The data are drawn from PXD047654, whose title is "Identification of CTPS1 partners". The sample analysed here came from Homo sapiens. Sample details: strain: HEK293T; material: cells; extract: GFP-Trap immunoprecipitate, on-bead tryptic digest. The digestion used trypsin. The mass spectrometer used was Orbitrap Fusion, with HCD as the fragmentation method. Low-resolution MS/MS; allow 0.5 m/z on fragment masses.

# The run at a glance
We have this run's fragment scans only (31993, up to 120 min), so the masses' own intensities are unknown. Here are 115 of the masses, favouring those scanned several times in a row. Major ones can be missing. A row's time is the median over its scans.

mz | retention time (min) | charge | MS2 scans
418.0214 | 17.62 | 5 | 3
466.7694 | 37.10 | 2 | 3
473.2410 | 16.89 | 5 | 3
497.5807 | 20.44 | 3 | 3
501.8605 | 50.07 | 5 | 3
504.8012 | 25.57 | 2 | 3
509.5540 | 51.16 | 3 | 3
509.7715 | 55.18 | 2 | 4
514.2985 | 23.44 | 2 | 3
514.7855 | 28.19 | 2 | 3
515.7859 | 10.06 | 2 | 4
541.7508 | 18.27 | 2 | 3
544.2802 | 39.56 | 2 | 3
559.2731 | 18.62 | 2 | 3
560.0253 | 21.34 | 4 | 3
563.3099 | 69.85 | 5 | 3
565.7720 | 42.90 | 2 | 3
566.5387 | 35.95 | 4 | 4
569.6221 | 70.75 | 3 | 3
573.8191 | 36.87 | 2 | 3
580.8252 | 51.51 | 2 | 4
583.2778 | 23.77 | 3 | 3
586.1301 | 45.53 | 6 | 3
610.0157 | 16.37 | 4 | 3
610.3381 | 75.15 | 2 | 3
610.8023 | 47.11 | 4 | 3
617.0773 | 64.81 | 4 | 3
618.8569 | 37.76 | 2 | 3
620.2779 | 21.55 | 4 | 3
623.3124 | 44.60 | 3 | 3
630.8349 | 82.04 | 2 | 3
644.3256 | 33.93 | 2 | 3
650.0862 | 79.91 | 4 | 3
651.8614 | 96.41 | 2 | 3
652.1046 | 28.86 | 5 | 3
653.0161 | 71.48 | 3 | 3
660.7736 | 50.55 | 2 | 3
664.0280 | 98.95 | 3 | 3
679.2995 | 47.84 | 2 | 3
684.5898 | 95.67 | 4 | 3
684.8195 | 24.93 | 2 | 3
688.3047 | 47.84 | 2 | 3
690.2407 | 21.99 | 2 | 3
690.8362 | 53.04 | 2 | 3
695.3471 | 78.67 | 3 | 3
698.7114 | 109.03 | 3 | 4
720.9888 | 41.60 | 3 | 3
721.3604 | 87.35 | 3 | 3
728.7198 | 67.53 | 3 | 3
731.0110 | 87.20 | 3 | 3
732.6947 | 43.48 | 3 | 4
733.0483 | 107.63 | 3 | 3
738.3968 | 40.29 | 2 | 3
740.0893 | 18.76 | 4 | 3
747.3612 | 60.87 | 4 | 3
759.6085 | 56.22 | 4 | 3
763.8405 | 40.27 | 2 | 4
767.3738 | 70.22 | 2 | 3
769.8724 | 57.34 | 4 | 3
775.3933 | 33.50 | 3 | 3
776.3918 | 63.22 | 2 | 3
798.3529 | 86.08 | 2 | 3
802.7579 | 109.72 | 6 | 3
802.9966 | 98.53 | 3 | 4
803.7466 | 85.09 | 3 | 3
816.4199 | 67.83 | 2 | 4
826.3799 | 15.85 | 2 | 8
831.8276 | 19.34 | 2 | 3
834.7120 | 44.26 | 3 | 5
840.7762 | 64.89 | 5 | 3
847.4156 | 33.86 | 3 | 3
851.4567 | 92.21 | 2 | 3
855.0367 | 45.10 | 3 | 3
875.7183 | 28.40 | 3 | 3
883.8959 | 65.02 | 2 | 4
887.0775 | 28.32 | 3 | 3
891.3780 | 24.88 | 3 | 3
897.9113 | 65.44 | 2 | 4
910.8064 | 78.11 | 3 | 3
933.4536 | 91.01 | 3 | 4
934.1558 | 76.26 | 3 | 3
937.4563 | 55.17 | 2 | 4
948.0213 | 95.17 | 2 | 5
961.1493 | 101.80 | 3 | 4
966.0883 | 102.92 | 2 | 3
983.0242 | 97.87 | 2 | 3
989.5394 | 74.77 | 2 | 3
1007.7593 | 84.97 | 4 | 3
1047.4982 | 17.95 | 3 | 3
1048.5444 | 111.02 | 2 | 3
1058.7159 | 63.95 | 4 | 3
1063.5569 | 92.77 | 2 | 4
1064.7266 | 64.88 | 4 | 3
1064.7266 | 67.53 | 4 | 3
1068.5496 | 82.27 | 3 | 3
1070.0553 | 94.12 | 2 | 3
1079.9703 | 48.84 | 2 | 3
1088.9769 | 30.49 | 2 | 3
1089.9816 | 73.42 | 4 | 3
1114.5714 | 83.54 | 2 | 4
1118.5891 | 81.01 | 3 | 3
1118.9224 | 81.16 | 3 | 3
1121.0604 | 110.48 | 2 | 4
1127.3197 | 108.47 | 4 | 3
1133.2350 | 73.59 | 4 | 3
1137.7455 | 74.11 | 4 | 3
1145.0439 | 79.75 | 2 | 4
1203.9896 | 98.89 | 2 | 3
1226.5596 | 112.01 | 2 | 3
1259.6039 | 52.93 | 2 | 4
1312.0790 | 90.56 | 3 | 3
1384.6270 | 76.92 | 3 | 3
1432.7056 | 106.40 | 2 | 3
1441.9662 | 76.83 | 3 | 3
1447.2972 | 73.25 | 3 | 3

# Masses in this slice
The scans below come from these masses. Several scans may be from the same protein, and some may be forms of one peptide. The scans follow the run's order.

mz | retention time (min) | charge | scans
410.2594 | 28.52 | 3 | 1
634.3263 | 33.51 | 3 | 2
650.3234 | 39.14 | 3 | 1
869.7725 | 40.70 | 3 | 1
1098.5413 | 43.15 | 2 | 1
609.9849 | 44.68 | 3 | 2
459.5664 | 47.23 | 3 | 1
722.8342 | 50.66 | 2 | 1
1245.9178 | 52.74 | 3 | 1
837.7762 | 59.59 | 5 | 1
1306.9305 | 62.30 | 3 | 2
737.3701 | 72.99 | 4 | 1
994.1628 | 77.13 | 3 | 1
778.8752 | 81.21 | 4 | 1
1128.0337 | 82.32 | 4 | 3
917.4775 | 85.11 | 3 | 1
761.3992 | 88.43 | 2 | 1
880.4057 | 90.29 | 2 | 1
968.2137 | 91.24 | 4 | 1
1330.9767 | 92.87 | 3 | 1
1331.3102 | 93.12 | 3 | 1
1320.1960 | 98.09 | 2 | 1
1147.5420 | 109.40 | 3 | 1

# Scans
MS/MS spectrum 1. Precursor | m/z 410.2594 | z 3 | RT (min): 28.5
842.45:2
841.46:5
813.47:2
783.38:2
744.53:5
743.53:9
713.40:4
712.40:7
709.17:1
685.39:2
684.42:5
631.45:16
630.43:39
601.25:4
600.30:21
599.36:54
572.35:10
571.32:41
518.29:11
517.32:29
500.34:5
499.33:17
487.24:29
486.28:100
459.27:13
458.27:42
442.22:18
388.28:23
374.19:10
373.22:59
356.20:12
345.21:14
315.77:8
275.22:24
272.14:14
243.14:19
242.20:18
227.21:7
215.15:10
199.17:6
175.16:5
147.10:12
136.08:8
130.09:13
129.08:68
Sequence: KTKLQLELQK [98%]
Interpreted peaks:
842.45:2 b(7) 13C
841.46:5 b(7)
813.47:2 n/a
783.38:2 n/a
744.53:5 n/a
743.53:9 n/a
713.40:4 n/a
712.40:7 b(6)
709.17:1 n/a
685.39:2 n/a
684.42:5 n/a
631.45:16 y(5) 13C
630.43:39 y(5)
601.25:4 n/a
600.30:21 b(5) 13C
599.36:54 b(5)
572.35:10 n/a
571.32:41 n/a
518.29:11 y(4) 13C
517.32:29 y(4)
500.34:5 n/a
499.33:17 y(4)-18
487.24:29 n/a
486.28:100 n/a
459.27:13 n/a
458.27:42 n/a
442.22:18 n/a
388.28:23 y(3)
374.19:10 n/a
373.22:59 n/a
356.20:12 n/a
345.21:14 n/a
315.77:8 y(5)(2+)
275.22:24 y(2)
272.14:14 n/a
243.14:19 n/a
242.20:18 n/a
227.21:7 n/a
215.15:10 n/a
199.17:6 n/a
175.16:5 n/a
147.10:12 y(1)
136.08:8 n/a
130.09:13 n/a
129.08:68 y(1)-18

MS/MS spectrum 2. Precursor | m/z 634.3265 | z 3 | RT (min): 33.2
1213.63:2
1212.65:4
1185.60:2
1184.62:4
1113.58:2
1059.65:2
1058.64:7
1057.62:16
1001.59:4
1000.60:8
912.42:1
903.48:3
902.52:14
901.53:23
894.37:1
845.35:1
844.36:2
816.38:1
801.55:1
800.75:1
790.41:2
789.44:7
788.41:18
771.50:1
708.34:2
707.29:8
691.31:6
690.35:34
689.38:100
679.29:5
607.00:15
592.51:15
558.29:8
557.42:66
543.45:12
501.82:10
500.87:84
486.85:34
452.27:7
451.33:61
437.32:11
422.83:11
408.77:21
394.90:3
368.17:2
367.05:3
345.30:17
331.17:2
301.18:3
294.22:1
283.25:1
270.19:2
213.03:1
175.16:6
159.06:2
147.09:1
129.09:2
Sequence: MPGGGASAASGRLLTAAEQR [35%] or DSKVGAASGQSPTGRDAAPK isolated at M+1 [35%]
Interpreted peaks for the leading candidate:
1213.63:2 n/a
1212.65:4 n/a
1185.60:2 y(11)-17 13C
1184.62:4 y(11)-17
1113.58:2 b(13)
1059.65:2 n/a
1058.64:7 y(9) 13C
1057.62:16 y(9)
1001.59:4 b(12) 13C
1000.60:8 b(12)
912.42:1 n/a
903.48:3 n/a
902.52:14 y(8) 13C
901.53:23 y(8)
894.37:1 n/a
845.35:1 b(11) 13C
844.36:2 b(11)
816.38:1 n/a
801.55:1 n/a
800.75:1 n/a
790.41:2 n/a
789.44:7 y(7) 13C
788.41:18 y(7)
771.50:1 n/a
708.34:2 n/a
707.29:8 n/a
691.31:6 n/a
690.35:34 n/a
689.38:100 n/a
679.29:5 n/a
607.00:15 n/a
592.51:15 y(11)-18(2+)
558.29:8 n/a
557.42:66 b(13)(2+)
543.45:12 n/a
501.82:10 n/a
500.87:84 b(12)(2+)
486.85:34 n/a
452.27:7 n/a
451.33:61 y(8)(2+)
437.32:11 n/a
422.83:11 b(11)(2+)
408.77:21 n/a
394.90:3 n/a
368.17:2 n/a
367.05:3 n/a
345.30:17 n/a
331.17:2 n/a
301.18:3 n/a
294.22:1 n/a
283.25:1 n/a
270.19:2 n/a
213.03:1 n/a
175.16:6 y(1)
159.06:2 n/a
147.09:1 n/a
129.09:2 n/a

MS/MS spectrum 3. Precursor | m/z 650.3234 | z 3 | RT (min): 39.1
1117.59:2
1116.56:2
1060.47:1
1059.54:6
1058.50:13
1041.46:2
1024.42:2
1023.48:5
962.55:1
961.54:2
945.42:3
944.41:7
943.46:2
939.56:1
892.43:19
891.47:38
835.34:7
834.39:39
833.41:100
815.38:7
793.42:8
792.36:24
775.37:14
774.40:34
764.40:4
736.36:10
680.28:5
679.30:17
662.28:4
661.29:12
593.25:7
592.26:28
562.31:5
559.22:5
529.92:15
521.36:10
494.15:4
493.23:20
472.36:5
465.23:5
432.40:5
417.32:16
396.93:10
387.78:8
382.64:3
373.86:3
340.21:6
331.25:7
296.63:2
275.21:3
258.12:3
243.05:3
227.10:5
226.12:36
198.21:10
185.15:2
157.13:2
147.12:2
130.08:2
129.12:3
Sequence: HHLPPPGPPGEDYSHRR [99%]
Interpreted peaks:
1117.59:2 n/a
1116.56:2 n/a
1060.47:1 n/a
1059.54:6 n/a
1058.50:13 n/a
1041.46:2 n/a
1024.42:2 n/a
1023.48:5 n/a
962.55:1 n/a
961.54:2 n/a
945.42:3 n/a
944.41:7 y(7)-18
943.46:2 n/a
939.56:1 n/a
892.43:19 n/a
891.47:38 n/a
835.34:7 n/a
834.39:39 y(6) 13C
833.41:100 y(6)
815.38:7 n/a
793.42:8 n/a
792.36:24 n/a
775.37:14 n/a
774.40:34 n/a
764.40:4 n/a
736.36:10 b(7)
680.28:5 b(6) 13C
679.30:17 b(6)
662.28:4 b(6)-18 13C
661.29:12 b(6)-18
593.25:7 n/a
592.26:28 b(16)(3+)
562.31:5 n/a
559.22:5 n/a
529.92:15 n/a
521.36:10 y(14)(3+)
494.15:4 n/a
493.23:20 n/a
472.36:5 n/a
465.23:5 n/a
432.40:5 n/a
417.32:16 b(8)(2+) or y(6)(2+)
396.93:10 n/a
387.78:8 n/a
382.64:3 n/a
373.86:3 n/a
340.21:6 b(6)(2+)
331.25:7 y(2)
296.63:2 n/a
275.21:3 b(2)
258.12:3 n/a
243.05:3 b(4)(2+)
227.10:5 n/a
226.12:36 n/a
198.21:10 n/a
185.15:2 n/a
157.13:2 y(1)-18
147.12:2 n/a
130.08:2 n/a
129.12:3 n/a

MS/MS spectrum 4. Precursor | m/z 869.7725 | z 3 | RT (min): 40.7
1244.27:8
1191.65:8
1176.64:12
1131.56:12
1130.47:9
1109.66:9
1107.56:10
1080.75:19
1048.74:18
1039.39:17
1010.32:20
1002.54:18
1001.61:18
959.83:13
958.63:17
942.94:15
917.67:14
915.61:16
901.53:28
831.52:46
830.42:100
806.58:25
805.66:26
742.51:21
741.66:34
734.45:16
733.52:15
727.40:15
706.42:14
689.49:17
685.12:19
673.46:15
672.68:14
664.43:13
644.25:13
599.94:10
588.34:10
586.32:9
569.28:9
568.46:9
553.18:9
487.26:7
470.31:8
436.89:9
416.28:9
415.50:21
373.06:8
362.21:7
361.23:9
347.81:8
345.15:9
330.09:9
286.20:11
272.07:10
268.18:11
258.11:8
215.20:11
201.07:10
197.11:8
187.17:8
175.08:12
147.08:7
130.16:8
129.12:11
Sequence: LTAEATGKDLSQESSSTAPGSEVTIK [99%]
Interpreted peaks:
1244.27:8 n/a
1191.65:8 n/a
1176.64:12 y(12)
1131.56:12 n/a
1130.47:9 n/a
1109.66:9 n/a
1107.56:10 n/a
1080.75:19 n/a
1048.74:18 n/a
1039.39:17 n/a
1010.32:20 b(21)(2+)
1002.54:18 y(10)
1001.61:18 n/a
959.83:13 n/a
958.63:17 n/a
942.94:15 n/a
917.67:14 n/a
915.61:16 n/a
901.53:28 y(9)
831.52:46 y(8) 13C
830.42:100 y(8)
806.58:25 n/a
805.66:26 n/a
742.51:21 n/a
741.66:34 n/a
734.45:16 n/a
733.52:15 y(7)
727.40:15 n/a
706.42:14 n/a
689.49:17 n/a
685.12:19 n/a
673.46:15 n/a
672.68:14 n/a
664.43:13 n/a
644.25:13 b(7)
599.94:10 n/a
588.34:10 n/a
586.32:9 n/a
569.28:9 b(6)-18
568.46:9 n/a
553.18:9 n/a
487.26:7 n/a
470.31:8 n/a
436.89:9 n/a
416.28:9 n/a
415.50:21 n/a
373.06:8 n/a
362.21:7 n/a
361.23:9 y(3)
347.81:8 n/a
345.15:9 n/a
330.09:9 n/a
286.20:11 b(3)
272.07:10 n/a
268.18:11 b(3)-18
258.11:8 a(3)
215.20:11 b(2)
201.07:10 n/a
197.11:8 b(2)-18
187.17:8 a(2)
175.08:12 n/a
147.08:7 y(1)
130.16:8 n/a
129.12:11 y(1)-18

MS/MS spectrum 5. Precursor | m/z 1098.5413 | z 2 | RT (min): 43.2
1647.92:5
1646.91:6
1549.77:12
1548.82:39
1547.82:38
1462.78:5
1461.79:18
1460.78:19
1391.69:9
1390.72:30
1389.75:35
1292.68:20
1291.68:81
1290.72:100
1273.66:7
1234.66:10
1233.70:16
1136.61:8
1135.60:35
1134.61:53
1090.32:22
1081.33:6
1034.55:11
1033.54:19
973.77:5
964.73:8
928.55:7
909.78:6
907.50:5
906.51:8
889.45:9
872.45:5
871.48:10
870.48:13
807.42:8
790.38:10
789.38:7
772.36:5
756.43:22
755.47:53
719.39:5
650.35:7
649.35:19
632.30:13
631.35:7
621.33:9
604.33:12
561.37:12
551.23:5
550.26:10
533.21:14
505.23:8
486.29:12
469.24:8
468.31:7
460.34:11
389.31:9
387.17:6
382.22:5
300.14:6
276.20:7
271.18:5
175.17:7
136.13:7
Sequence: unidentified

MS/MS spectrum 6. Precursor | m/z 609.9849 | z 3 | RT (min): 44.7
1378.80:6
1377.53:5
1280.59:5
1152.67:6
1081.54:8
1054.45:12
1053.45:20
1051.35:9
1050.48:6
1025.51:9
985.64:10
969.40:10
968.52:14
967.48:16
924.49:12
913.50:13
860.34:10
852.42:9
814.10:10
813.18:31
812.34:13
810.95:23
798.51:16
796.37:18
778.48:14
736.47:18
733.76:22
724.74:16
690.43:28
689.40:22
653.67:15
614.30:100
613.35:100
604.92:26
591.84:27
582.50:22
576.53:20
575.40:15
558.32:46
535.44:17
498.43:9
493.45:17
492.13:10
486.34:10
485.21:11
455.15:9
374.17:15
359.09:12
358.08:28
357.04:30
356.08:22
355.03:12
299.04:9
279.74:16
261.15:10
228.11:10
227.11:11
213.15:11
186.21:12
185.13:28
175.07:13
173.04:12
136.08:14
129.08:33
Sequence: no reliable match

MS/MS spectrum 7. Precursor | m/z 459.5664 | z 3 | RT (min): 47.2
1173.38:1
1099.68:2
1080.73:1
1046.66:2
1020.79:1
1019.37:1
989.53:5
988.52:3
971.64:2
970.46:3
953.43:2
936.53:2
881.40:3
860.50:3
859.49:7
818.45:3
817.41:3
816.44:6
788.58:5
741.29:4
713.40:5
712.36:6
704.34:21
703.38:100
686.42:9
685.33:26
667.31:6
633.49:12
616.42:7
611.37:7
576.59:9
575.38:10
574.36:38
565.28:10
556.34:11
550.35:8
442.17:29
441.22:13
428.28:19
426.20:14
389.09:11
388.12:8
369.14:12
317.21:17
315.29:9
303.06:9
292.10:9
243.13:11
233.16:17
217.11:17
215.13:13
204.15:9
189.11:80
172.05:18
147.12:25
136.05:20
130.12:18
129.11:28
Sequence: KQNNMKDEEIK [99%]
Interpreted peaks:
1173.38:1 n/a
1099.68:2 n/a
1080.73:1 n/a
1046.66:2 n/a
1020.79:1 n/a
1019.37:1 n/a
989.53:5 y(8)-17
988.52:3 n/a
971.64:2 b(8)-18 13C
970.46:3 b(8)-18
953.43:2 n/a
936.53:2 n/a
881.40:3 n/a
860.50:3 b(7) 13C
859.49:7 b(7)
818.45:3 n/a
817.41:3 n/a
816.44:6 n/a
788.58:5 n/a
741.29:4 n/a
713.40:5 n/a
712.36:6 n/a
704.34:21 n/a
703.38:100 n/a
686.42:9 n/a
685.33:26 n/a
667.31:6 n/a
633.49:12 y(5)
616.42:7 n/a
611.37:7 n/a
576.59:9 n/a
575.38:10 n/a
574.36:38 n/a
565.28:10 n/a
556.34:11 n/a
550.35:8 b(9)-18(2+)
442.17:29 n/a
441.22:13 n/a
428.28:19 n/a
426.20:14 n/a
389.09:11 y(3)
388.12:8 n/a
369.14:12 n/a
317.21:17 y(5)(2+)
315.29:9 n/a
303.06:9 n/a
292.10:9 n/a
243.13:11 b(4)(2+) or y(2)-17
233.16:17 n/a
217.11:17 n/a
215.13:13 n/a
204.15:9 n/a
189.11:80 n/a
172.05:18 n/a
147.12:25 y(1)
136.05:20 n/a
130.12:18 n/a
129.11:28 b(2)(2+) or y(1)-18

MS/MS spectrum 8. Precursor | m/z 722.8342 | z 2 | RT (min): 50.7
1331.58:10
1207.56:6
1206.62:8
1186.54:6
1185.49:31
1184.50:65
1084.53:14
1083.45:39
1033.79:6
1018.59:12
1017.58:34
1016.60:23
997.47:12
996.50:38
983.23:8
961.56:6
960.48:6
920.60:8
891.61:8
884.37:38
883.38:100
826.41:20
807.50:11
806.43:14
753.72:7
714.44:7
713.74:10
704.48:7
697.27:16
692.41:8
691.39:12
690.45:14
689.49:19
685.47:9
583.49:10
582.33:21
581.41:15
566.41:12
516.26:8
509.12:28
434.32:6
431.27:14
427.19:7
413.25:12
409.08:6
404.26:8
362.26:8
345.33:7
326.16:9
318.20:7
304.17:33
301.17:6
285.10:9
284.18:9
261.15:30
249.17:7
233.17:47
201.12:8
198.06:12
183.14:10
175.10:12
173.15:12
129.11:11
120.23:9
Sequence: IFTSIGEDYDER [99%]
Interpreted peaks:
1331.58:10 y(11)
1207.56:6 n/a
1206.62:8 n/a
1186.54:6 n/a
1185.49:31 y(10) 13C
1184.50:65 y(10)
1084.53:14 y(9) 13C
1083.45:39 y(9)
1033.79:6 n/a
1018.59:12 n/a
1017.58:34 n/a
1016.60:23 n/a
997.47:12 y(8) 13C
996.50:38 y(8)
983.23:8 n/a
961.56:6 n/a
960.48:6 n/a
920.60:8 n/a
891.61:8 n/a
884.37:38 y(7) 13C
883.38:100 y(7)
826.41:20 y(6)
807.50:11 n/a
806.43:14 n/a
753.72:7 n/a
714.44:7 n/a
713.74:10 prec-18(2+)
704.48:7 n/a
697.27:16 y(5)
692.41:8 n/a
691.39:12 n/a
690.45:14 n/a
689.49:19 n/a
685.47:9 n/a
583.49:10 y(4) 13C
582.33:21 y(4)
581.41:15 n/a
566.41:12 n/a
516.26:8 n/a
509.12:28 n/a
434.32:6 n/a
431.27:14 b(4)-18
427.19:7 n/a
413.25:12 n/a
409.08:6 n/a
404.26:8 n/a
362.26:8 b(3)
345.33:7 n/a
326.16:9 n/a
318.20:7 n/a
304.17:33 y(2)
301.17:6 n/a
285.10:9 n/a
284.18:9 n/a
261.15:30 b(2)
249.17:7 n/a
233.17:47 a(2)
201.12:8 n/a
198.06:12 n/a
183.14:10 n/a
175.10:12 y(1)
173.15:12 n/a
129.11:11 n/a
120.23:9 F immonium

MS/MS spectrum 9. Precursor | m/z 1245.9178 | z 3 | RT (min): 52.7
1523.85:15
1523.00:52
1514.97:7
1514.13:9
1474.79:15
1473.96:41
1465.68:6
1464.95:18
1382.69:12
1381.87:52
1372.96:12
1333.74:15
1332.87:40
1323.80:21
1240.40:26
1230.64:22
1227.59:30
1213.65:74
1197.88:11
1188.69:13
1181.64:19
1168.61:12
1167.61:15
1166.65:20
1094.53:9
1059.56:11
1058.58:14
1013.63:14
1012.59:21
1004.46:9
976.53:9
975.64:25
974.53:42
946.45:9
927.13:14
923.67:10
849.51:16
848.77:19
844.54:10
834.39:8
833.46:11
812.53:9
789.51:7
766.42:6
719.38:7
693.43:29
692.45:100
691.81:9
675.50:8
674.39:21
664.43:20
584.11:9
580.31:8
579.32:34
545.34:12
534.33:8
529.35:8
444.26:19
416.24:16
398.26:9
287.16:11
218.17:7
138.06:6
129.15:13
Sequence: TGKEYIPGQPPLSQSSDSS[Phospho]PTRNSEPAGLETPEAK [65%] or TGKEYIPGQPPLSQSSDS[Phospho]SPTRNSEPAGLETPEAK [20%]
Interpreted peaks for the leading candidate:
1523.85:15 n/a
1523.00:52 y(29)(2+)
1514.97:7 n/a
1514.13:9 n/a
1474.79:15 n/a
1473.96:41 y(29)-98(2+) or y(28)(2+)
1465.68:6 n/a
1464.95:18 n/a
1382.69:12 n/a
1381.87:52 y(26)(2+)
1372.96:12 n/a
1333.74:15 n/a
1332.87:40 y(26)-98(2+) or y(25)(2+)
1323.80:21 n/a
1240.40:26 n/a
1230.64:22 n/a
1227.59:30 y(23)(2+)
1213.65:74 prec-98(3+)
1197.88:11 b(22)(2+)
1188.69:13 b(22)-18(2+)
1181.64:19 n/a
1168.61:12 n/a
1167.61:15 n/a
1166.65:20 n/a
1094.53:9 n/a
1059.56:11 n/a
1058.58:14 n/a
1013.63:14 y(10) 13C
1012.59:21 y(10)
1004.46:9 n/a
976.53:9 n/a
975.64:25 b(9) 13C
974.53:42 b(9)
946.45:9 n/a
927.13:14 y(18)-98(2+)
923.67:10 y(17)-18(2+)
849.51:16 n/a
848.77:19 n/a
844.54:10 y(8)
834.39:8 n/a
833.46:11 n/a
812.53:9 n/a
789.51:7 b(7)
766.42:6 b(22)-98(3+)
719.38:7 n/a
693.43:29 b(6) 13C
692.45:100 b(6)
691.81:9 n/a
675.50:8 y(6) 13C
674.39:21 y(6)
664.43:20 a(6)
584.11:9 n/a
580.31:8 b(5) 13C
579.32:34 b(5)
545.34:12 y(5)
534.33:8 n/a
529.35:8 n/a
444.26:19 y(4)
416.24:16 b(4)
398.26:9 b(4)-18
287.16:11 b(3)
218.17:7 y(2)
138.06:6 n/a
129.15:13 y(1)-18

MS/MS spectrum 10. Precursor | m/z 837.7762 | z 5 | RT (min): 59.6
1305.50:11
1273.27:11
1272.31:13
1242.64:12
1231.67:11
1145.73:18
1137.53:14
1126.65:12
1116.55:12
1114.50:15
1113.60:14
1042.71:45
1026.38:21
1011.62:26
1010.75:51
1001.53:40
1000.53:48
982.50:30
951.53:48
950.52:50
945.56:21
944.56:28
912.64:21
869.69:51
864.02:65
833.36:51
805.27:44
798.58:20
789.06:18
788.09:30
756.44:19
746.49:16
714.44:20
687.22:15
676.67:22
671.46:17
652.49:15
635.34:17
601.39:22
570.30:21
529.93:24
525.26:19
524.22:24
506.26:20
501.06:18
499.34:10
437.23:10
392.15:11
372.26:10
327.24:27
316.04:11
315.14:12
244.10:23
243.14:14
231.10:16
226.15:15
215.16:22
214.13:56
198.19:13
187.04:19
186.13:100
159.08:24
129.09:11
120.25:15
Sequence: not identified

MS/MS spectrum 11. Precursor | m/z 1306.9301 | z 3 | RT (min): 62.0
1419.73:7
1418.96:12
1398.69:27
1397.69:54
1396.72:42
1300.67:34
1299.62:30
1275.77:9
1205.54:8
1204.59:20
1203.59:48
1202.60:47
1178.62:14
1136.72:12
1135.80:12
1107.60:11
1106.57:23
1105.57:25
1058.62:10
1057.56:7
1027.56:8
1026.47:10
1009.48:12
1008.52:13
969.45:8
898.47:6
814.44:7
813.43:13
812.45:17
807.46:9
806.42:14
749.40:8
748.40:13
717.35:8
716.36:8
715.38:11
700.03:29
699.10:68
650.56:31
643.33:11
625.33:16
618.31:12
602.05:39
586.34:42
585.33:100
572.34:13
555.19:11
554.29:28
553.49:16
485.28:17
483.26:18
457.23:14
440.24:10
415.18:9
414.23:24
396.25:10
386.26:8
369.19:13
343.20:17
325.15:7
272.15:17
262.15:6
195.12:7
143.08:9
Sequence: AAEAAASAYYNPGNPHNVYM[Oxidation]PTSQPPPPPYYPPEDK isolated at M+1 [80%]
Interpreted peaks:
1419.73:7 n/a
1418.96:12 n/a
1398.69:27 n/a
1397.69:54 n/a
1396.72:42 y(12)
1300.67:34 prec-18(3+)
1299.62:30 y(11)
1275.77:9 n/a
1205.54:8 n/a
1204.59:20 n/a
1203.59:48 n/a
1202.60:47 y(10)
1178.62:14 n/a
1136.72:12 n/a
1135.80:12 n/a
1107.60:11 n/a
1106.57:23 n/a
1105.57:25 y(9)
1058.62:10 n/a
1057.56:7 n/a
1027.56:8 n/a
1026.47:10 n/a
1009.48:12 n/a
1008.52:13 y(8)
969.45:8 b(10)
898.47:6 n/a
814.44:7 n/a
813.43:13 n/a
812.45:17 n/a
807.46:9 b(9) 13C
806.42:14 b(9)
749.40:8 y(6) 13C
748.40:13 y(6)
717.35:8 n/a
716.36:8 n/a
715.38:11 n/a
700.03:29 n/a
699.10:68 y(12)(2+)
650.56:31 y(11)(2+)
643.33:11 b(8)
625.33:16 b(8)-18
618.31:12 n/a
602.05:39 y(10)(2+)
586.34:42 y(5) 13C
585.33:100 y(5)
572.34:13 b(7)
555.19:11 b(7)-18 13C
554.29:28 b(7)-18
553.49:16 y(9)(2+)
485.28:17 b(6)
483.26:18 n/a
457.23:14 n/a
440.24:10 n/a
415.18:9 b(5) 13C
414.23:24 b(5)
396.25:10 b(5)-18
386.26:8 a(5)
369.19:13 n/a
343.20:17 b(4)
325.15:7 b(4)-18
272.15:17 b(3)
262.15:6 y(2)
195.12:7 n/a
143.08:9 b(2)

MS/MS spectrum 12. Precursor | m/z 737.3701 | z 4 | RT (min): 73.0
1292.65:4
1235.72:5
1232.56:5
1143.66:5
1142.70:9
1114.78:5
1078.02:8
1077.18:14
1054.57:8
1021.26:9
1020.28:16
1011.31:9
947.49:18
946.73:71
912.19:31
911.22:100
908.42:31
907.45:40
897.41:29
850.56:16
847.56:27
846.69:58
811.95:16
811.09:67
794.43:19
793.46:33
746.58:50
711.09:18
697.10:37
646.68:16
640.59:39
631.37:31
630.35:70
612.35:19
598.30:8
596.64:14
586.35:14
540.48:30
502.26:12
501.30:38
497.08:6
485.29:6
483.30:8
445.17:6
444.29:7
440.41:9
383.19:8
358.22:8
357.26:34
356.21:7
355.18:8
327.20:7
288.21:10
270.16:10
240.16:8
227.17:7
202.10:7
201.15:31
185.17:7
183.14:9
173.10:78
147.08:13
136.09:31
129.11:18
Sequence: AWVKETPRSVPGFNPDSMCESQVIIR [70%]
Interpreted peaks:
1292.65:4 n/a
1235.72:5 n/a
1232.56:5 n/a
1143.66:5 n/a
1142.70:9 n/a
1114.78:5 n/a
1078.02:8 n/a
1077.18:14 n/a
1054.57:8 n/a
1021.26:9 n/a
1020.28:16 n/a
1011.31:9 n/a
947.49:18 n/a
946.73:71 y(17)(2+)
912.19:31 n/a
911.22:100 n/a
908.42:31 n/a
907.45:40 n/a
897.41:29 y(24)(3+) or y(16)(2+)
850.56:16 n/a
847.56:27 n/a
846.69:58 n/a
811.95:16 n/a
811.09:67 n/a
794.43:19 n/a
793.46:33 n/a
746.58:50 y(13)(2+)
711.09:18 n/a
697.10:37 n/a
646.68:16 n/a
640.59:39 n/a
631.37:31 n/a
630.35:70 n/a
612.35:19 n/a
598.30:8 n/a
596.64:14 n/a
586.35:14 a(5)
540.48:30 n/a
502.26:12 n/a
501.30:38 n/a
497.08:6 n/a
485.29:6 b(4)
483.30:8 y(4)-17
445.17:6 n/a
444.29:7 n/a
440.41:9 n/a
383.19:8 y(3)-18
358.22:8 b(3) 13C
357.26:34 b(3)
356.21:7 n/a
355.18:8 n/a
327.20:7 n/a
288.21:10 y(2)
270.16:10 y(2)-18
240.16:8 b(2)-18
227.17:7 n/a
202.10:7 n/a
201.15:31 y(3)(2+)
185.17:7 n/a
183.14:9 n/a
173.10:78 n/a
147.08:13 n/a
136.09:31 n/a
129.11:18 n/a

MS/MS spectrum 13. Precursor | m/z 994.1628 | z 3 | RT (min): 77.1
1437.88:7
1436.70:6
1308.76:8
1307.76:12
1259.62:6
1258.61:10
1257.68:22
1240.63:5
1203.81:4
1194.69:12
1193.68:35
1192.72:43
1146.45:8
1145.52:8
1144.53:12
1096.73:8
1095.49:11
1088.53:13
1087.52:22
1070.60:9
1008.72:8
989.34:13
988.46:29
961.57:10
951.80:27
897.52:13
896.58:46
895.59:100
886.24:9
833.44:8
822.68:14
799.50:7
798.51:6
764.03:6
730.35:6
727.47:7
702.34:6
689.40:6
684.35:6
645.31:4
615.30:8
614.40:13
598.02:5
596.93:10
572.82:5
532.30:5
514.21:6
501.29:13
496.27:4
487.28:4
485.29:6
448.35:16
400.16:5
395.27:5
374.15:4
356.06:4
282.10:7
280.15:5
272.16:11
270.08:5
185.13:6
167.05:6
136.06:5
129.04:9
Sequence: KTQEQDEEVGLGTEEDPSLPALLTQPR [99%]
Interpreted peaks:
1437.88:7 n/a
1436.70:6 y(13)
1308.76:8 y(12) 13C
1307.76:12 y(12)
1259.62:6 n/a
1258.61:10 b(11) 13C
1257.68:22 b(11)
1240.63:5 n/a
1203.81:4 n/a
1194.69:12 n/a
1193.68:35 y(11) 13C
1192.72:43 y(11)
1146.45:8 n/a
1145.52:8 b(10) 13C
1144.53:12 b(10)
1096.73:8 n/a
1095.49:11 n/a
1088.53:13 b(9) 13C
1087.52:22 b(9)
1070.60:9 n/a
1008.72:8 y(9)
989.34:13 b(8) 13C
988.46:29 b(8)
961.57:10 n/a
951.80:27 n/a
897.52:13 n/a
896.58:46 y(8) 13C
895.59:100 y(8)
886.24:9 b(16)-18(2+) or b(16)-17(2+)
833.44:8 n/a
822.68:14 n/a
799.50:7 n/a
798.51:6 y(7)
764.03:6 b(14)-18(2+)
730.35:6 b(6)
727.47:7 y(6)
702.34:6 a(6)
689.40:6 n/a
684.35:6 n/a
645.31:4 n/a
615.30:8 n/a
614.40:13 y(5)
598.02:5 n/a
596.93:10 y(11)(2+)
572.82:5 b(10)(2+)
532.30:5 n/a
514.21:6 n/a
501.29:13 y(4)
496.27:4 n/a
487.28:4 b(4)
485.29:6 n/a
448.35:16 y(8)(2+)
400.16:5 y(3)
395.27:5 n/a
374.15:4 n/a
356.06:4 n/a
282.10:7 n/a
280.15:5 n/a
272.16:11 y(2)
270.08:5 n/a
185.13:6 n/a
167.05:6 n/a
136.06:5 n/a
129.04:9 n/a

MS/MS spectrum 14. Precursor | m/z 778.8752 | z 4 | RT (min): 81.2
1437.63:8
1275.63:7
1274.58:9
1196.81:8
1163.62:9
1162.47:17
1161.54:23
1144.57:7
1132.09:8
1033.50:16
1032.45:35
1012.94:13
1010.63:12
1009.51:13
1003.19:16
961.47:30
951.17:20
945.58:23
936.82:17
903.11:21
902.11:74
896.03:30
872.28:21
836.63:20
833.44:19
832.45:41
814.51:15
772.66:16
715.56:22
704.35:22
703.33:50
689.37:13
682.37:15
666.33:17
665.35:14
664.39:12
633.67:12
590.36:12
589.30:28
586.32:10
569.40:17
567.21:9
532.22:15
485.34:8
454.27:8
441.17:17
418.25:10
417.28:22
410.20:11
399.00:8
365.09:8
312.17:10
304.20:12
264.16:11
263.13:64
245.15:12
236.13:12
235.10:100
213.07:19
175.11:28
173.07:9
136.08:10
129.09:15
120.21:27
Sequence: DFFPDVEKLQAQKEYLEAEENGDLER [99%]
Interpreted peaks:
1437.63:8 y(12)
1275.63:7 y(11) 13C
1274.58:9 y(11)
1196.81:8 n/a
1163.62:9 n/a
1162.47:17 y(10) 13C
1161.54:23 y(10)
1144.57:7 y(10)-17
1132.09:8 y(19)(2+) or b(19)-18(2+)
1033.50:16 y(9) 13C
1032.45:35 y(9)
1012.94:13 n/a
1010.63:12 n/a
1009.51:13 n/a
1003.19:16 n/a
961.47:30 y(8)
951.17:20 n/a
945.58:23 n/a
936.82:17 n/a
903.11:21 n/a
902.11:74 y(23)(3+)
896.03:30 n/a
872.28:21 n/a
836.63:20 n/a
833.44:19 y(7) 13C
832.45:41 y(7)
814.51:15 n/a
772.66:16 n/a
715.56:22 n/a
704.35:22 y(6) 13C
703.33:50 y(6)
689.37:13 n/a
682.37:15 n/a
666.33:17 n/a
665.35:14 n/a
664.39:12 n/a
633.67:12 n/a
590.36:12 y(5) 13C
589.30:28 y(5)
586.32:10 n/a
569.40:17 n/a
567.21:9 n/a
532.22:15 y(4)
485.34:8 n/a
454.27:8 n/a
441.17:17 n/a
418.25:10 n/a
417.28:22 y(3)
410.20:11 b(3)
399.00:8 n/a
365.09:8 n/a
312.17:10 n/a
304.20:12 y(2)
264.16:11 n/a
263.13:64 b(2)
245.15:12 b(2)-18
236.13:12 n/a
235.10:100 a(2)
213.07:19 n/a
175.11:28 y(1)
173.07:9 n/a
136.08:10 Y immonium
129.09:15 n/a
120.21:27 F immonium

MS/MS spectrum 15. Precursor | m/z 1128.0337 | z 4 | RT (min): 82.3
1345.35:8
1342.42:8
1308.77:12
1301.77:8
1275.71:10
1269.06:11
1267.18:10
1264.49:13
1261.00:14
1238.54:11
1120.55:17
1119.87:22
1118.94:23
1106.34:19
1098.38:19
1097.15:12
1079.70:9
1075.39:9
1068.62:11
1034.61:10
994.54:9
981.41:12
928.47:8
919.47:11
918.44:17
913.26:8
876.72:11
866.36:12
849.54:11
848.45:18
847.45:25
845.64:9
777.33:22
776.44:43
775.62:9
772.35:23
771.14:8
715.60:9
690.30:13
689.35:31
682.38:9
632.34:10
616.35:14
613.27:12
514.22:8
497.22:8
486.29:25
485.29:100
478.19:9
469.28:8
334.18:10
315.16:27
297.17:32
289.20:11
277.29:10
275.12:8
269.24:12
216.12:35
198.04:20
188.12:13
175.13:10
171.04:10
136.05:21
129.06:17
Sequence: no peptide assigned

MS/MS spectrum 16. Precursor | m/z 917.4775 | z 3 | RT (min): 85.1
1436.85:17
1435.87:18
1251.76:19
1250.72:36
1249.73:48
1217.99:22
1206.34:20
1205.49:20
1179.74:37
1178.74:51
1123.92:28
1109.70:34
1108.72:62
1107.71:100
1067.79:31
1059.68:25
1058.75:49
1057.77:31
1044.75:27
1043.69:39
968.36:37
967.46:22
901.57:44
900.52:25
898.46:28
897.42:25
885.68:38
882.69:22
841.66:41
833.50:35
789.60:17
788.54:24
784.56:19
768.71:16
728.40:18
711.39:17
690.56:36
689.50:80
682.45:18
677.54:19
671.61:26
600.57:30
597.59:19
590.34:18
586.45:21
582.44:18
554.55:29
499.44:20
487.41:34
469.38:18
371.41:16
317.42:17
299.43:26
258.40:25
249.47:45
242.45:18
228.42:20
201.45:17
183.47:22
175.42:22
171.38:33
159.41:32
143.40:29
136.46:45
Sequence: STQSTLQAGLAADAWAAPIAM[Oxidation]QIYKK [90%]
Interpreted peaks:
1436.85:17 y(12) 13C
1435.87:18 y(12)
1251.76:19 n/a
1250.72:36 y(11) 13C
1249.73:48 y(11)
1217.99:22 y(23)(2+)
1206.34:20 n/a
1205.49:20 n/a
1179.74:37 y(10) 13C
1178.74:51 y(10)
1123.92:28 y(21)(2+)
1109.70:34 n/a
1108.72:62 y(9) 13C
1107.71:100 y(9)
1067.79:31 n/a
1059.68:25 b(11) 13C
1058.75:49 b(11)
1057.77:31 n/a
1044.75:27 n/a
1043.69:39 n/a
968.36:37 n/a
967.46:22 y(18)(2+)
901.57:44 n/a
900.52:25 n/a
898.46:28 n/a
897.42:25 y(7)
885.68:38 n/a
882.69:22 y(16)(2+)
841.66:41 n/a
833.50:35 n/a
789.60:17 n/a
788.54:24 n/a
784.56:19 n/a
768.71:16 n/a
728.40:18 b(7)-18
711.39:17 n/a
690.56:36 n/a
689.50:80 n/a
682.45:18 n/a
677.54:19 n/a
671.61:26 n/a
600.57:30 n/a
597.59:19 n/a
590.34:18 n/a
586.45:21 n/a
582.44:18 n/a
554.55:29 y(9)(2+)
499.44:20 n/a
487.41:34 n/a
469.38:18 n/a
371.41:16 n/a
317.42:17 b(3)
299.43:26 n/a
258.40:25 n/a
249.47:45 n/a
242.45:18 n/a
228.42:20 n/a
201.45:17 n/a
183.47:22 n/a
175.42:22 n/a
171.38:33 n/a
159.41:32 W immonium
143.40:29 n/a
136.46:45 n/a

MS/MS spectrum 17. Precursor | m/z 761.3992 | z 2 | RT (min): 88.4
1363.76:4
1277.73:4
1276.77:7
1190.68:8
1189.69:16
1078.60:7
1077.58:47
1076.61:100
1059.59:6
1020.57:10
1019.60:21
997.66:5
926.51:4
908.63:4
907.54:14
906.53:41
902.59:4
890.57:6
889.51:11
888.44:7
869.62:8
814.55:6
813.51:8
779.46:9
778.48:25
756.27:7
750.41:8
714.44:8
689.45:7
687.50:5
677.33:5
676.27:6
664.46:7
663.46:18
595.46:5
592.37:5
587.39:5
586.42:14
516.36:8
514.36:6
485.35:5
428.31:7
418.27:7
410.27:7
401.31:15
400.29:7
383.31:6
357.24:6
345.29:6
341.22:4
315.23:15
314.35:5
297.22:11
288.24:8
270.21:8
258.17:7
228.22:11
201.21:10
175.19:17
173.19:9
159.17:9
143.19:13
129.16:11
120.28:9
Sequence: ASSSLGLQDFDLLR [99%]
Interpreted peaks:
1363.76:4 y(12)
1277.73:4 y(11) 13C
1276.77:7 y(11)
1190.68:8 y(10) 13C
1189.69:16 y(10)
1078.60:7 n/a
1077.58:47 y(9) 13C
1076.61:100 y(9)
1059.59:6 y(9)-17
1020.57:10 y(8) 13C
1019.60:21 y(8)
997.66:5 n/a
926.51:4 n/a
908.63:4 n/a
907.54:14 y(7) 13C
906.53:41 y(7)
902.59:4 n/a
890.57:6 y(7)-17 13C
889.51:11 y(7)-17
888.44:7 y(7)-18
869.62:8 n/a
814.55:6 n/a
813.51:8 n/a
779.46:9 y(6) 13C
778.48:25 y(6)
756.27:7 n/a
750.41:8 n/a
714.44:8 n/a
689.45:7 n/a
687.50:5 n/a
677.33:5 n/a
676.27:6 n/a
664.46:7 y(5) 13C
663.46:18 y(5)
595.46:5 y(10)(2+)
592.37:5 n/a
587.39:5 n/a
586.42:14 y(10)-18(2+)
516.36:8 y(4)
514.36:6 n/a
485.35:5 b(6)-18
428.31:7 b(5)-18
418.27:7 a(5)
410.27:7 n/a
401.31:15 y(3)
400.29:7 n/a
383.31:6 y(3)-18
357.24:6 n/a
345.29:6 n/a
341.22:4 n/a
315.23:15 b(4)-18
314.35:5 n/a
297.22:11 n/a
288.24:8 y(2)
270.21:8 y(2)-18
258.17:7 n/a
228.22:11 b(3)-18
201.21:10 n/a
175.19:17 y(1)
173.19:9 n/a
159.17:9 b(2)
143.19:13 n/a
129.16:11 n/a
120.28:9 F immonium

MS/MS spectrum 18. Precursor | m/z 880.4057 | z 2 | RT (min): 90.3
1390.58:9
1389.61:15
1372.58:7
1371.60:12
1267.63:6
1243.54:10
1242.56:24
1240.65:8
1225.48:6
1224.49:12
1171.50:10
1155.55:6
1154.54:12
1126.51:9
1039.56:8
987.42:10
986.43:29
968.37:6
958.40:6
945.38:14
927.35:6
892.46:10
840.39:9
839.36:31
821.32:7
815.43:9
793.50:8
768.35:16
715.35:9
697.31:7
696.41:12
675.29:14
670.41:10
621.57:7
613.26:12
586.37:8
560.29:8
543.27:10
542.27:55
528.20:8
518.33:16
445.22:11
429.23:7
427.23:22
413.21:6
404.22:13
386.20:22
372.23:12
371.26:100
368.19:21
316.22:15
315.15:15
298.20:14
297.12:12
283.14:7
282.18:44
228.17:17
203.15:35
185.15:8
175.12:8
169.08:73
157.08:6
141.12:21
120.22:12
Sequence: SSASAPDVDDPEAFPALA [90%]
Interpreted peaks:
1390.58:9 b(14) 13C
1389.61:15 b(14)
1372.58:7 b(14)-18 13C
1371.60:12 b(14)-18
1267.63:6 n/a
1243.54:10 b(13) 13C
1242.56:24 b(13)
1240.65:8 n/a
1225.48:6 b(13)-18 13C
1224.49:12 b(13)-18
1171.50:10 b(12)
1155.55:6 n/a
1154.54:12 n/a
1126.51:9 y(11)-18
1039.56:8 n/a
987.42:10 n/a
986.43:29 n/a
968.37:6 n/a
958.40:6 n/a
945.38:14 b(10)
927.35:6 b(10)-18
892.46:10 n/a
840.39:9 n/a
839.36:31 n/a
821.32:7 n/a
815.43:9 y(8)
793.50:8 n/a
768.35:16 n/a
715.35:9 b(8)
697.31:7 n/a
696.41:12 n/a
675.29:14 n/a
670.41:10 n/a
621.57:7 n/a
613.26:12 n/a
586.37:8 n/a
560.29:8 n/a
543.27:10 n/a
542.27:55 n/a
528.20:8 n/a
518.33:16 y(5)
445.22:11 n/a
429.23:7 n/a
427.23:22 n/a
413.21:6 n/a
404.22:13 b(5)
386.20:22 b(5)-18
372.23:12 y(4) 13C
371.26:100 y(4)
368.19:21 n/a
316.22:15 n/a
315.15:15 b(4)-18
298.20:14 n/a
297.12:12 n/a
283.14:7 n/a
282.18:44 n/a
228.17:17 b(3)-18
203.15:35 y(2)
185.15:8 y(2)-18
175.12:8 b(2)
169.08:73 n/a
157.08:6 b(2)-18
141.12:21 n/a
120.22:12 F immonium

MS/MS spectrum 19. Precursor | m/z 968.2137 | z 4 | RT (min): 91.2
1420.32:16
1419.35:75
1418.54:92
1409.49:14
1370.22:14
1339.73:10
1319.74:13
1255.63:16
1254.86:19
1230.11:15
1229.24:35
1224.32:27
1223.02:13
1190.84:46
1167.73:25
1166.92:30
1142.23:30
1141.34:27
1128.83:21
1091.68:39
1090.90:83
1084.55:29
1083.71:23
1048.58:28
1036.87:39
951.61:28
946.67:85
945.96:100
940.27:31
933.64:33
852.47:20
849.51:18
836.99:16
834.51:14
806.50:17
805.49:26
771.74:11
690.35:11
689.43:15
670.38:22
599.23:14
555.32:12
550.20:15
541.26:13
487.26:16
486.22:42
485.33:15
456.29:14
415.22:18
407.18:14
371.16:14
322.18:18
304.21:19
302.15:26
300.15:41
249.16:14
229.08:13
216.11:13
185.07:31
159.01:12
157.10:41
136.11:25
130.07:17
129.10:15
Sequence: ALDADIYSAIPTEKVDGTCCYVTTYKDQPYLWAR [99%]
Interpreted peaks:
1420.32:16 n/a
1419.35:75 n/a
1418.54:92 n/a
1409.49:14 n/a
1370.22:14 n/a
1339.73:10 y(10)
1319.74:13 n/a
1255.63:16 n/a
1254.86:19 n/a
1230.11:15 n/a
1229.24:35 y(32)(3+)
1224.32:27 n/a
1223.02:13 n/a
1190.84:46 n/a
1167.73:25 n/a
1166.92:30 n/a
1142.23:30 y(19)(2+)
1141.34:27 n/a
1128.83:21 n/a
1091.68:39 n/a
1090.90:83 n/a
1084.55:29 y(18)(2+)
1083.71:23 n/a
1048.58:28 y(8)
1036.87:39 y(27)(3+)
951.61:28 n/a
946.67:85 y(24)(3+)
945.96:100 n/a
940.27:31 n/a
933.64:33 y(7)
852.47:20 n/a
849.51:18 b(8)
836.99:16 n/a
834.51:14 n/a
806.50:17 y(6) 13C
805.49:26 y(6)
771.74:11 n/a
690.35:11 n/a
689.43:15 n/a
670.38:22 y(10)(2+)
599.23:14 b(6)
555.32:12 n/a
550.20:15 n/a
541.26:13 n/a
487.26:16 b(5) 13C
486.22:42 b(5)
485.33:15 n/a
456.29:14 n/a
415.22:18 y(3)-17
407.18:14 n/a
371.16:14 b(4)
322.18:18 n/a
304.21:19 n/a
302.15:26 n/a
300.15:41 b(3)
249.16:14 n/a
229.08:13 n/a
216.11:13 n/a
185.07:31 b(2)
159.01:12 W immonium
157.10:41 y(1)-18 or a(2)
136.11:25 Y immonium
130.07:17 n/a
129.10:15 n/a

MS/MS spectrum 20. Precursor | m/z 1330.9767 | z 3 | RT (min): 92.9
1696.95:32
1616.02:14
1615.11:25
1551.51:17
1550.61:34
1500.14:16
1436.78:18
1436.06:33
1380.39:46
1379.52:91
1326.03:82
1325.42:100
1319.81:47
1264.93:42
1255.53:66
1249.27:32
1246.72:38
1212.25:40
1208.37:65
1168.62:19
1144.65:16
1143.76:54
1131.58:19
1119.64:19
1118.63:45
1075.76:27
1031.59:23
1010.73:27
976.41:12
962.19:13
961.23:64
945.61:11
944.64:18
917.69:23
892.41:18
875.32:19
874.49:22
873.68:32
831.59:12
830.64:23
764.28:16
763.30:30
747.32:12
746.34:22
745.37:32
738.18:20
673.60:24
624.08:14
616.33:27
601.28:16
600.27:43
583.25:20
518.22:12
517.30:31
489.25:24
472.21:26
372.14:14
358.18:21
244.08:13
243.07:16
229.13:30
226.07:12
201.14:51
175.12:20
Sequence: DIENQYETQITQIEHEVSSSGQEVQSSAKEVTQLR [99%]
Interpreted peaks:
1696.95:32 n/a
1616.02:14 n/a
1615.11:25 n/a
1551.51:17 n/a
1550.61:34 y(28)(2+)
1500.14:16 y(27)(2+)
1436.78:18 n/a
1436.06:33 y(26)(2+)
1380.39:46 n/a
1379.52:91 y(25)(2+)
1326.03:82 n/a
1325.42:100 n/a
1319.81:47 y(24)-18(2+)
1264.93:42 y(23)(2+)
1255.53:66 n/a
1249.27:32 n/a
1246.72:38 y(11)
1212.25:40 y(32)(3+)
1208.37:65 y(22)(2+)
1168.62:19 n/a
1144.65:16 n/a
1143.76:54 y(21)(2+)
1131.58:19 y(30)(3+)
1119.64:19 y(10) 13C
1118.63:45 y(10)
1075.76:27 n/a
1031.59:23 y(9)
1010.73:27 y(19)(2+)
976.41:12 b(8)-17
962.19:13 n/a
961.23:64 y(18)(2+)
945.61:11 y(8) 13C
944.64:18 y(8)
917.69:23 y(17)(2+)
892.41:18 b(7)
875.32:19 n/a
874.49:22 y(7) 13C
873.68:32 y(7)
831.59:12 n/a
830.64:23 y(15)(2+)
764.28:16 b(6) 13C
763.30:30 b(6)
747.32:12 n/a
746.34:22 n/a
745.37:32 y(6)
738.18:20 y(13)(2+)
673.60:24 y(12)(2+)
624.08:14 y(11)(2+)
616.33:27 y(5)
601.28:16 b(5) 13C
600.27:43 b(5)
583.25:20 b(5)-17
518.22:12 y(4) 13C
517.30:31 y(4)
489.25:24 n/a
472.21:26 b(4)
372.14:14 n/a
358.18:21 b(3)
244.08:13 n/a
243.07:16 n/a
229.13:30 b(2)
226.07:12 n/a
201.14:51 a(2)
175.12:20 y(1)

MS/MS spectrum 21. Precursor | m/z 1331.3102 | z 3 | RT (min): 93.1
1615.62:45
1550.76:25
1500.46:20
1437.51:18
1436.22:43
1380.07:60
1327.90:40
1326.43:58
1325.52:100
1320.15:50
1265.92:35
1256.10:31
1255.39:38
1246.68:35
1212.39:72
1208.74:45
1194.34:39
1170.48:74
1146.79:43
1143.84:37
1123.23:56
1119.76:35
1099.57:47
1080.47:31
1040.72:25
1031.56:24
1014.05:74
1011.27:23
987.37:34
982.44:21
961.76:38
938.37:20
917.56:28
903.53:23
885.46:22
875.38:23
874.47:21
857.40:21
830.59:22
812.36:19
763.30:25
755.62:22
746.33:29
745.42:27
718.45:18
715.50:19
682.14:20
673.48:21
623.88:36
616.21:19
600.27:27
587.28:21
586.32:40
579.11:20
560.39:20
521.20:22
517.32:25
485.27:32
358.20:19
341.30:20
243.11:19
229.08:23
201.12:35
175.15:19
Against scan 20, this peptide measures about 1.00 Da heavier. Shared peaks include scan 20's y(11)(2+), y(12)(2+), y(21)(2+), y(22)(2+), y(26)(2+), y(27)(2+), y(28)(2+) and y(32)(3+).
Sequence: DIENQYETQITQIEHEVSSSGQ[Deamidated]EVQSSAKEVTQLR [75%]
Interpreted peaks:
1615.62:45 y(29)(2+)
1550.76:25 y(28)(2+)
1500.46:20 y(27)(2+)
1437.51:18 b(25)(2+)
1436.22:43 y(26)(2+)
1380.07:60 y(25)(2+)
1327.90:40 n/a
1326.43:58 n/a
1325.52:100 prec-18(3+)
1320.15:50 n/a
1265.92:35 n/a
1256.10:31 n/a
1255.39:38 y(33)(3+)
1246.68:35 y(11)
1212.39:72 y(32)(3+)
1208.74:45 y(22)(2+)
1194.34:39 n/a
1170.48:74 n/a
1146.79:43 n/a
1143.84:37 y(21)(2+)
1123.23:56 b(19)(2+)
1119.76:35 n/a
1099.57:47 n/a
1080.47:31 n/a
1040.72:25 n/a
1031.56:24 y(9)
1014.05:74 n/a
1011.27:23 y(19)(2+)
987.37:34 n/a
982.44:21 n/a
961.76:38 y(18)(2+)
938.37:20 n/a
917.56:28 n/a
903.53:23 n/a
885.46:22 n/a
875.38:23 b(7)-17
874.47:21 y(16)(2+) or b(7)-18
857.40:21 n/a
830.59:22 n/a
812.36:19 n/a
763.30:25 b(6)
755.62:22 n/a
746.33:29 b(6)-17
745.42:27 y(6)
718.45:18 n/a
715.50:19 n/a
682.14:20 n/a
673.48:21 y(12)(2+)
623.88:36 y(11)(2+)
616.21:19 y(5)
600.27:27 b(5)
587.28:21 n/a
586.32:40 n/a
579.11:20 n/a
560.39:20 n/a
521.20:22 n/a
517.32:25 y(4)
485.27:32 n/a
358.20:19 b(3)
341.30:20 n/a
243.11:19 n/a
229.08:23 b(2)
201.12:35 a(2)
175.15:19 y(1)

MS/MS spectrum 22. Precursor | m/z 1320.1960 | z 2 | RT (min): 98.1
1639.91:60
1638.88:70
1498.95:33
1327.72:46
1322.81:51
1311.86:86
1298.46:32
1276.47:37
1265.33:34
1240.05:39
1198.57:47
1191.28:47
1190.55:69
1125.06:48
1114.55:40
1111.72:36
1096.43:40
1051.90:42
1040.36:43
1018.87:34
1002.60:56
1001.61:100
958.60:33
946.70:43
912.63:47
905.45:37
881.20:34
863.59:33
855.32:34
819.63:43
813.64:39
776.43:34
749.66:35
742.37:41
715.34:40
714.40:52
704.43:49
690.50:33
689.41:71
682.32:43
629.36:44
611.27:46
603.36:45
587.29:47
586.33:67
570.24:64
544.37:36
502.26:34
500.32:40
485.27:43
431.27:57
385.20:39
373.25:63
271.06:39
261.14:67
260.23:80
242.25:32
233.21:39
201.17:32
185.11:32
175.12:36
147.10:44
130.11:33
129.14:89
Sequence: IFTSIGEDYDERVLPSITTEILK [99%]
Interpreted peaks:
1639.91:60 b(14) 13C
1638.88:70 b(14)
1498.95:33 y(13)
1327.72:46 n/a
1322.81:51 n/a
1311.86:86 n/a
1298.46:32 n/a
1276.47:37 n/a
1265.33:34 n/a
1240.05:39 n/a
1198.57:47 n/a
1191.28:47 n/a
1190.55:69 n/a
1125.06:48 n/a
1114.55:40 y(10)
1111.72:36 n/a
1096.43:40 n/a
1051.90:42 n/a
1040.36:43 n/a
1018.87:34 n/a
1002.60:56 y(9) 13C
1001.61:100 y(9)
958.60:33 n/a
946.70:43 y(16)(2+)
912.63:47 n/a
905.45:37 n/a
881.20:34 n/a
863.59:33 n/a
855.32:34 n/a
819.63:43 n/a
813.64:39 n/a
776.43:34 n/a
749.66:35 n/a
742.37:41 n/a
715.34:40 n/a
714.40:52 n/a
704.43:49 y(6)
690.50:33 n/a
689.41:71 n/a
682.32:43 n/a
629.36:44 n/a
611.27:46 n/a
603.36:45 y(5)
587.29:47 n/a
586.33:67 n/a
570.24:64 n/a
544.37:36 b(5)-18
502.26:34 y(4)
500.32:40 n/a
485.27:43 n/a
431.27:57 b(4)-18
385.20:39 n/a
373.25:63 y(3)
271.06:39 n/a
261.14:67 n/a
260.23:80 y(2)
242.25:32 n/a
233.21:39 a(2)
201.17:32 n/a
185.11:32 n/a
175.12:36 n/a
147.10:44 y(1)
130.11:33 n/a
129.14:89 y(1)-18

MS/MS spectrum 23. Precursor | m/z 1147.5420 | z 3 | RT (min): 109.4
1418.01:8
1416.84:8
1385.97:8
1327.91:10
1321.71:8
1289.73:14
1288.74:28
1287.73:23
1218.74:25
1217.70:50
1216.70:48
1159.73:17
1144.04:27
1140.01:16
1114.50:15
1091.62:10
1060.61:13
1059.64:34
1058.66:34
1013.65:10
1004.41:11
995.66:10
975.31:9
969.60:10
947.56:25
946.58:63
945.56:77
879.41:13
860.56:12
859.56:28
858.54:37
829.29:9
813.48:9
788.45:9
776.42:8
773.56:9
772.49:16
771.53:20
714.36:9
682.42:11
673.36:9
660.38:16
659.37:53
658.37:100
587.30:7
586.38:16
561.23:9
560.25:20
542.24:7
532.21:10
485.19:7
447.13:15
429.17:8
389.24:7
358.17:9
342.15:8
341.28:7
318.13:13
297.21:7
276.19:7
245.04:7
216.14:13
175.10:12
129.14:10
Sequence: SDDELLDDFFHDQSTATSQAGTLSSIPTALTR isolated at M+1 [85%]
Interpreted peaks:
1418.01:8 n/a
1416.84:8 n/a
1385.97:8 n/a
1327.91:10 n/a
1321.71:8 n/a
1289.73:14 n/a
1288.74:28 n/a
1287.73:23 y(13)
1218.74:25 n/a
1217.70:50 n/a
1216.70:48 y(12)
1159.73:17 y(11)
1144.04:27 n/a
1140.01:16 n/a
1114.50:15 n/a
1091.62:10 n/a
1060.61:13 n/a
1059.64:34 n/a
1058.66:34 y(10)
1013.65:10 n/a
1004.41:11 b(18)-17(2+) or b(18)-18(2+)
995.66:10 n/a
975.31:9 n/a
969.60:10 b(17)(2+)
947.56:25 n/a
946.58:63 n/a
945.56:77 y(9)
879.41:13 n/a
860.56:12 n/a
859.56:28 n/a
858.54:37 y(8)
829.29:9 n/a
813.48:9 n/a
788.45:9 b(7)
776.42:8 n/a
773.56:9 n/a
772.49:16 n/a
771.53:20 y(7)
714.36:9 n/a
682.42:11 n/a
673.36:9 b(6)
660.38:16 n/a
659.37:53 y(6) 13C
658.37:100 y(6)
587.30:7 n/a
586.38:16 n/a
561.23:9 b(5) 13C
560.25:20 b(5)
542.24:7 b(5)-18
532.21:10 a(5)
485.19:7 n/a
447.13:15 b(4)
429.17:8 b(4)-18
389.24:7 y(3)
358.17:9 n/a
342.15:8 n/a
341.28:7 n/a
318.13:13 b(3)
297.21:7 n/a
276.19:7 y(2)
245.04:7 n/a
216.14:13 n/a
175.10:12 y(1)
129.14:10 n/a

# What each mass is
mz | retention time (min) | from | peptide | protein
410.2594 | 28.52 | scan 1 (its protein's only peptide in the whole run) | KTKLQLELQK | CCDC144A (or a close relative) (rests on one peptide)
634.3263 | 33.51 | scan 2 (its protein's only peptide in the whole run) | MPGGGASAASGRLLTAAEQR (only a guess) | CNOT11, if the peptide is right (rests on one peptide)
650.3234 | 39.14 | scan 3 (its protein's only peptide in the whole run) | HHLPPPGPPGEDYSHRR | DUSP11 (rests on one peptide)
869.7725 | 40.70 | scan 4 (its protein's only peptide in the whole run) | LTAEATGKDLSQESSSTAPGSEVTIK | NCOA2 (rests on one peptide)
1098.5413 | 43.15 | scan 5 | unknown | -
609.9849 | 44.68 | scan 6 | unknown | -
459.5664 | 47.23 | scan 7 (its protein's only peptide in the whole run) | KQNNMKDEEIK | KIF1B (rests on one peptide)
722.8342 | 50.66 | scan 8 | IFTSIGEDYDER | PHB1
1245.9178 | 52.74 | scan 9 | TGKEYIPGQPPLSQSSDSS[Phospho]PTRNSEPAGLETPEAK (site uncertain) | EPRS1
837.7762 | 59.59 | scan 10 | unknown | -
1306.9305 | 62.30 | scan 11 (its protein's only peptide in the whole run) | AAEAAASAYYNPGNPHNVYM[Oxidation]PTSQPPPPPYYPPEDK isolated at M+1 (uncertain) | WBP2, if the peptide is right (rests on one peptide)
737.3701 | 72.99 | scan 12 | AWVKETPRSVPGFNPDSMCESQVIIR (uncertain) | POLR1A, if the peptide is right
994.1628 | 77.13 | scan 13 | KTQEQDEEVGLGTEEDPSLPALLTQPR | POLR1A
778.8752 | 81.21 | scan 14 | DFFPDVEKLQAQKEYLEAEENGDLER | ESS2
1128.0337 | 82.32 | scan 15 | unknown | -
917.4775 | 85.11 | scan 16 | STQSTLQAGLAADAWAAPIAM[Oxidation]QIYKK | IRAK1
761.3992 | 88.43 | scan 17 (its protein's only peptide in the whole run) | ASSSLGLQDFDLLR | PRKCI (rests on one peptide)
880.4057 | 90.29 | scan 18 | SSASAPDVDDPEAFPALA | SERBP1
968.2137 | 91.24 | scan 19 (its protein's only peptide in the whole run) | ALDADIYSAIPTEKVDGTCCYVTTYKDQPYLWAR | RLIG1 (rests on one peptide)
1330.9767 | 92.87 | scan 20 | DIENQYETQITQIEHEVSSSGQEVQSSAKEVTQLR | KRT9 (or a close relative), a contaminant
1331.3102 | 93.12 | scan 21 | DIENQYETQITQIEHEVSSSGQ[Deamidated]EVQSSAKEVTQLR (uncertain) | KRT9 (or a close relative), a contaminant, if the peptide is right
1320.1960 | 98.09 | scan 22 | IFTSIGEDYDERVLPSITTEILK | PHB1
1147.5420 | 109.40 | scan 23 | SDDELLDDFFHDQSTATSQAGTLSSIPTALTR isolated at M+1 | HUWE1

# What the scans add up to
- Scans 8 and 22: 2 peptides of Prohibitin 1 (PHB1, P35232). These scans cover residues 106-128 of its 272 residues.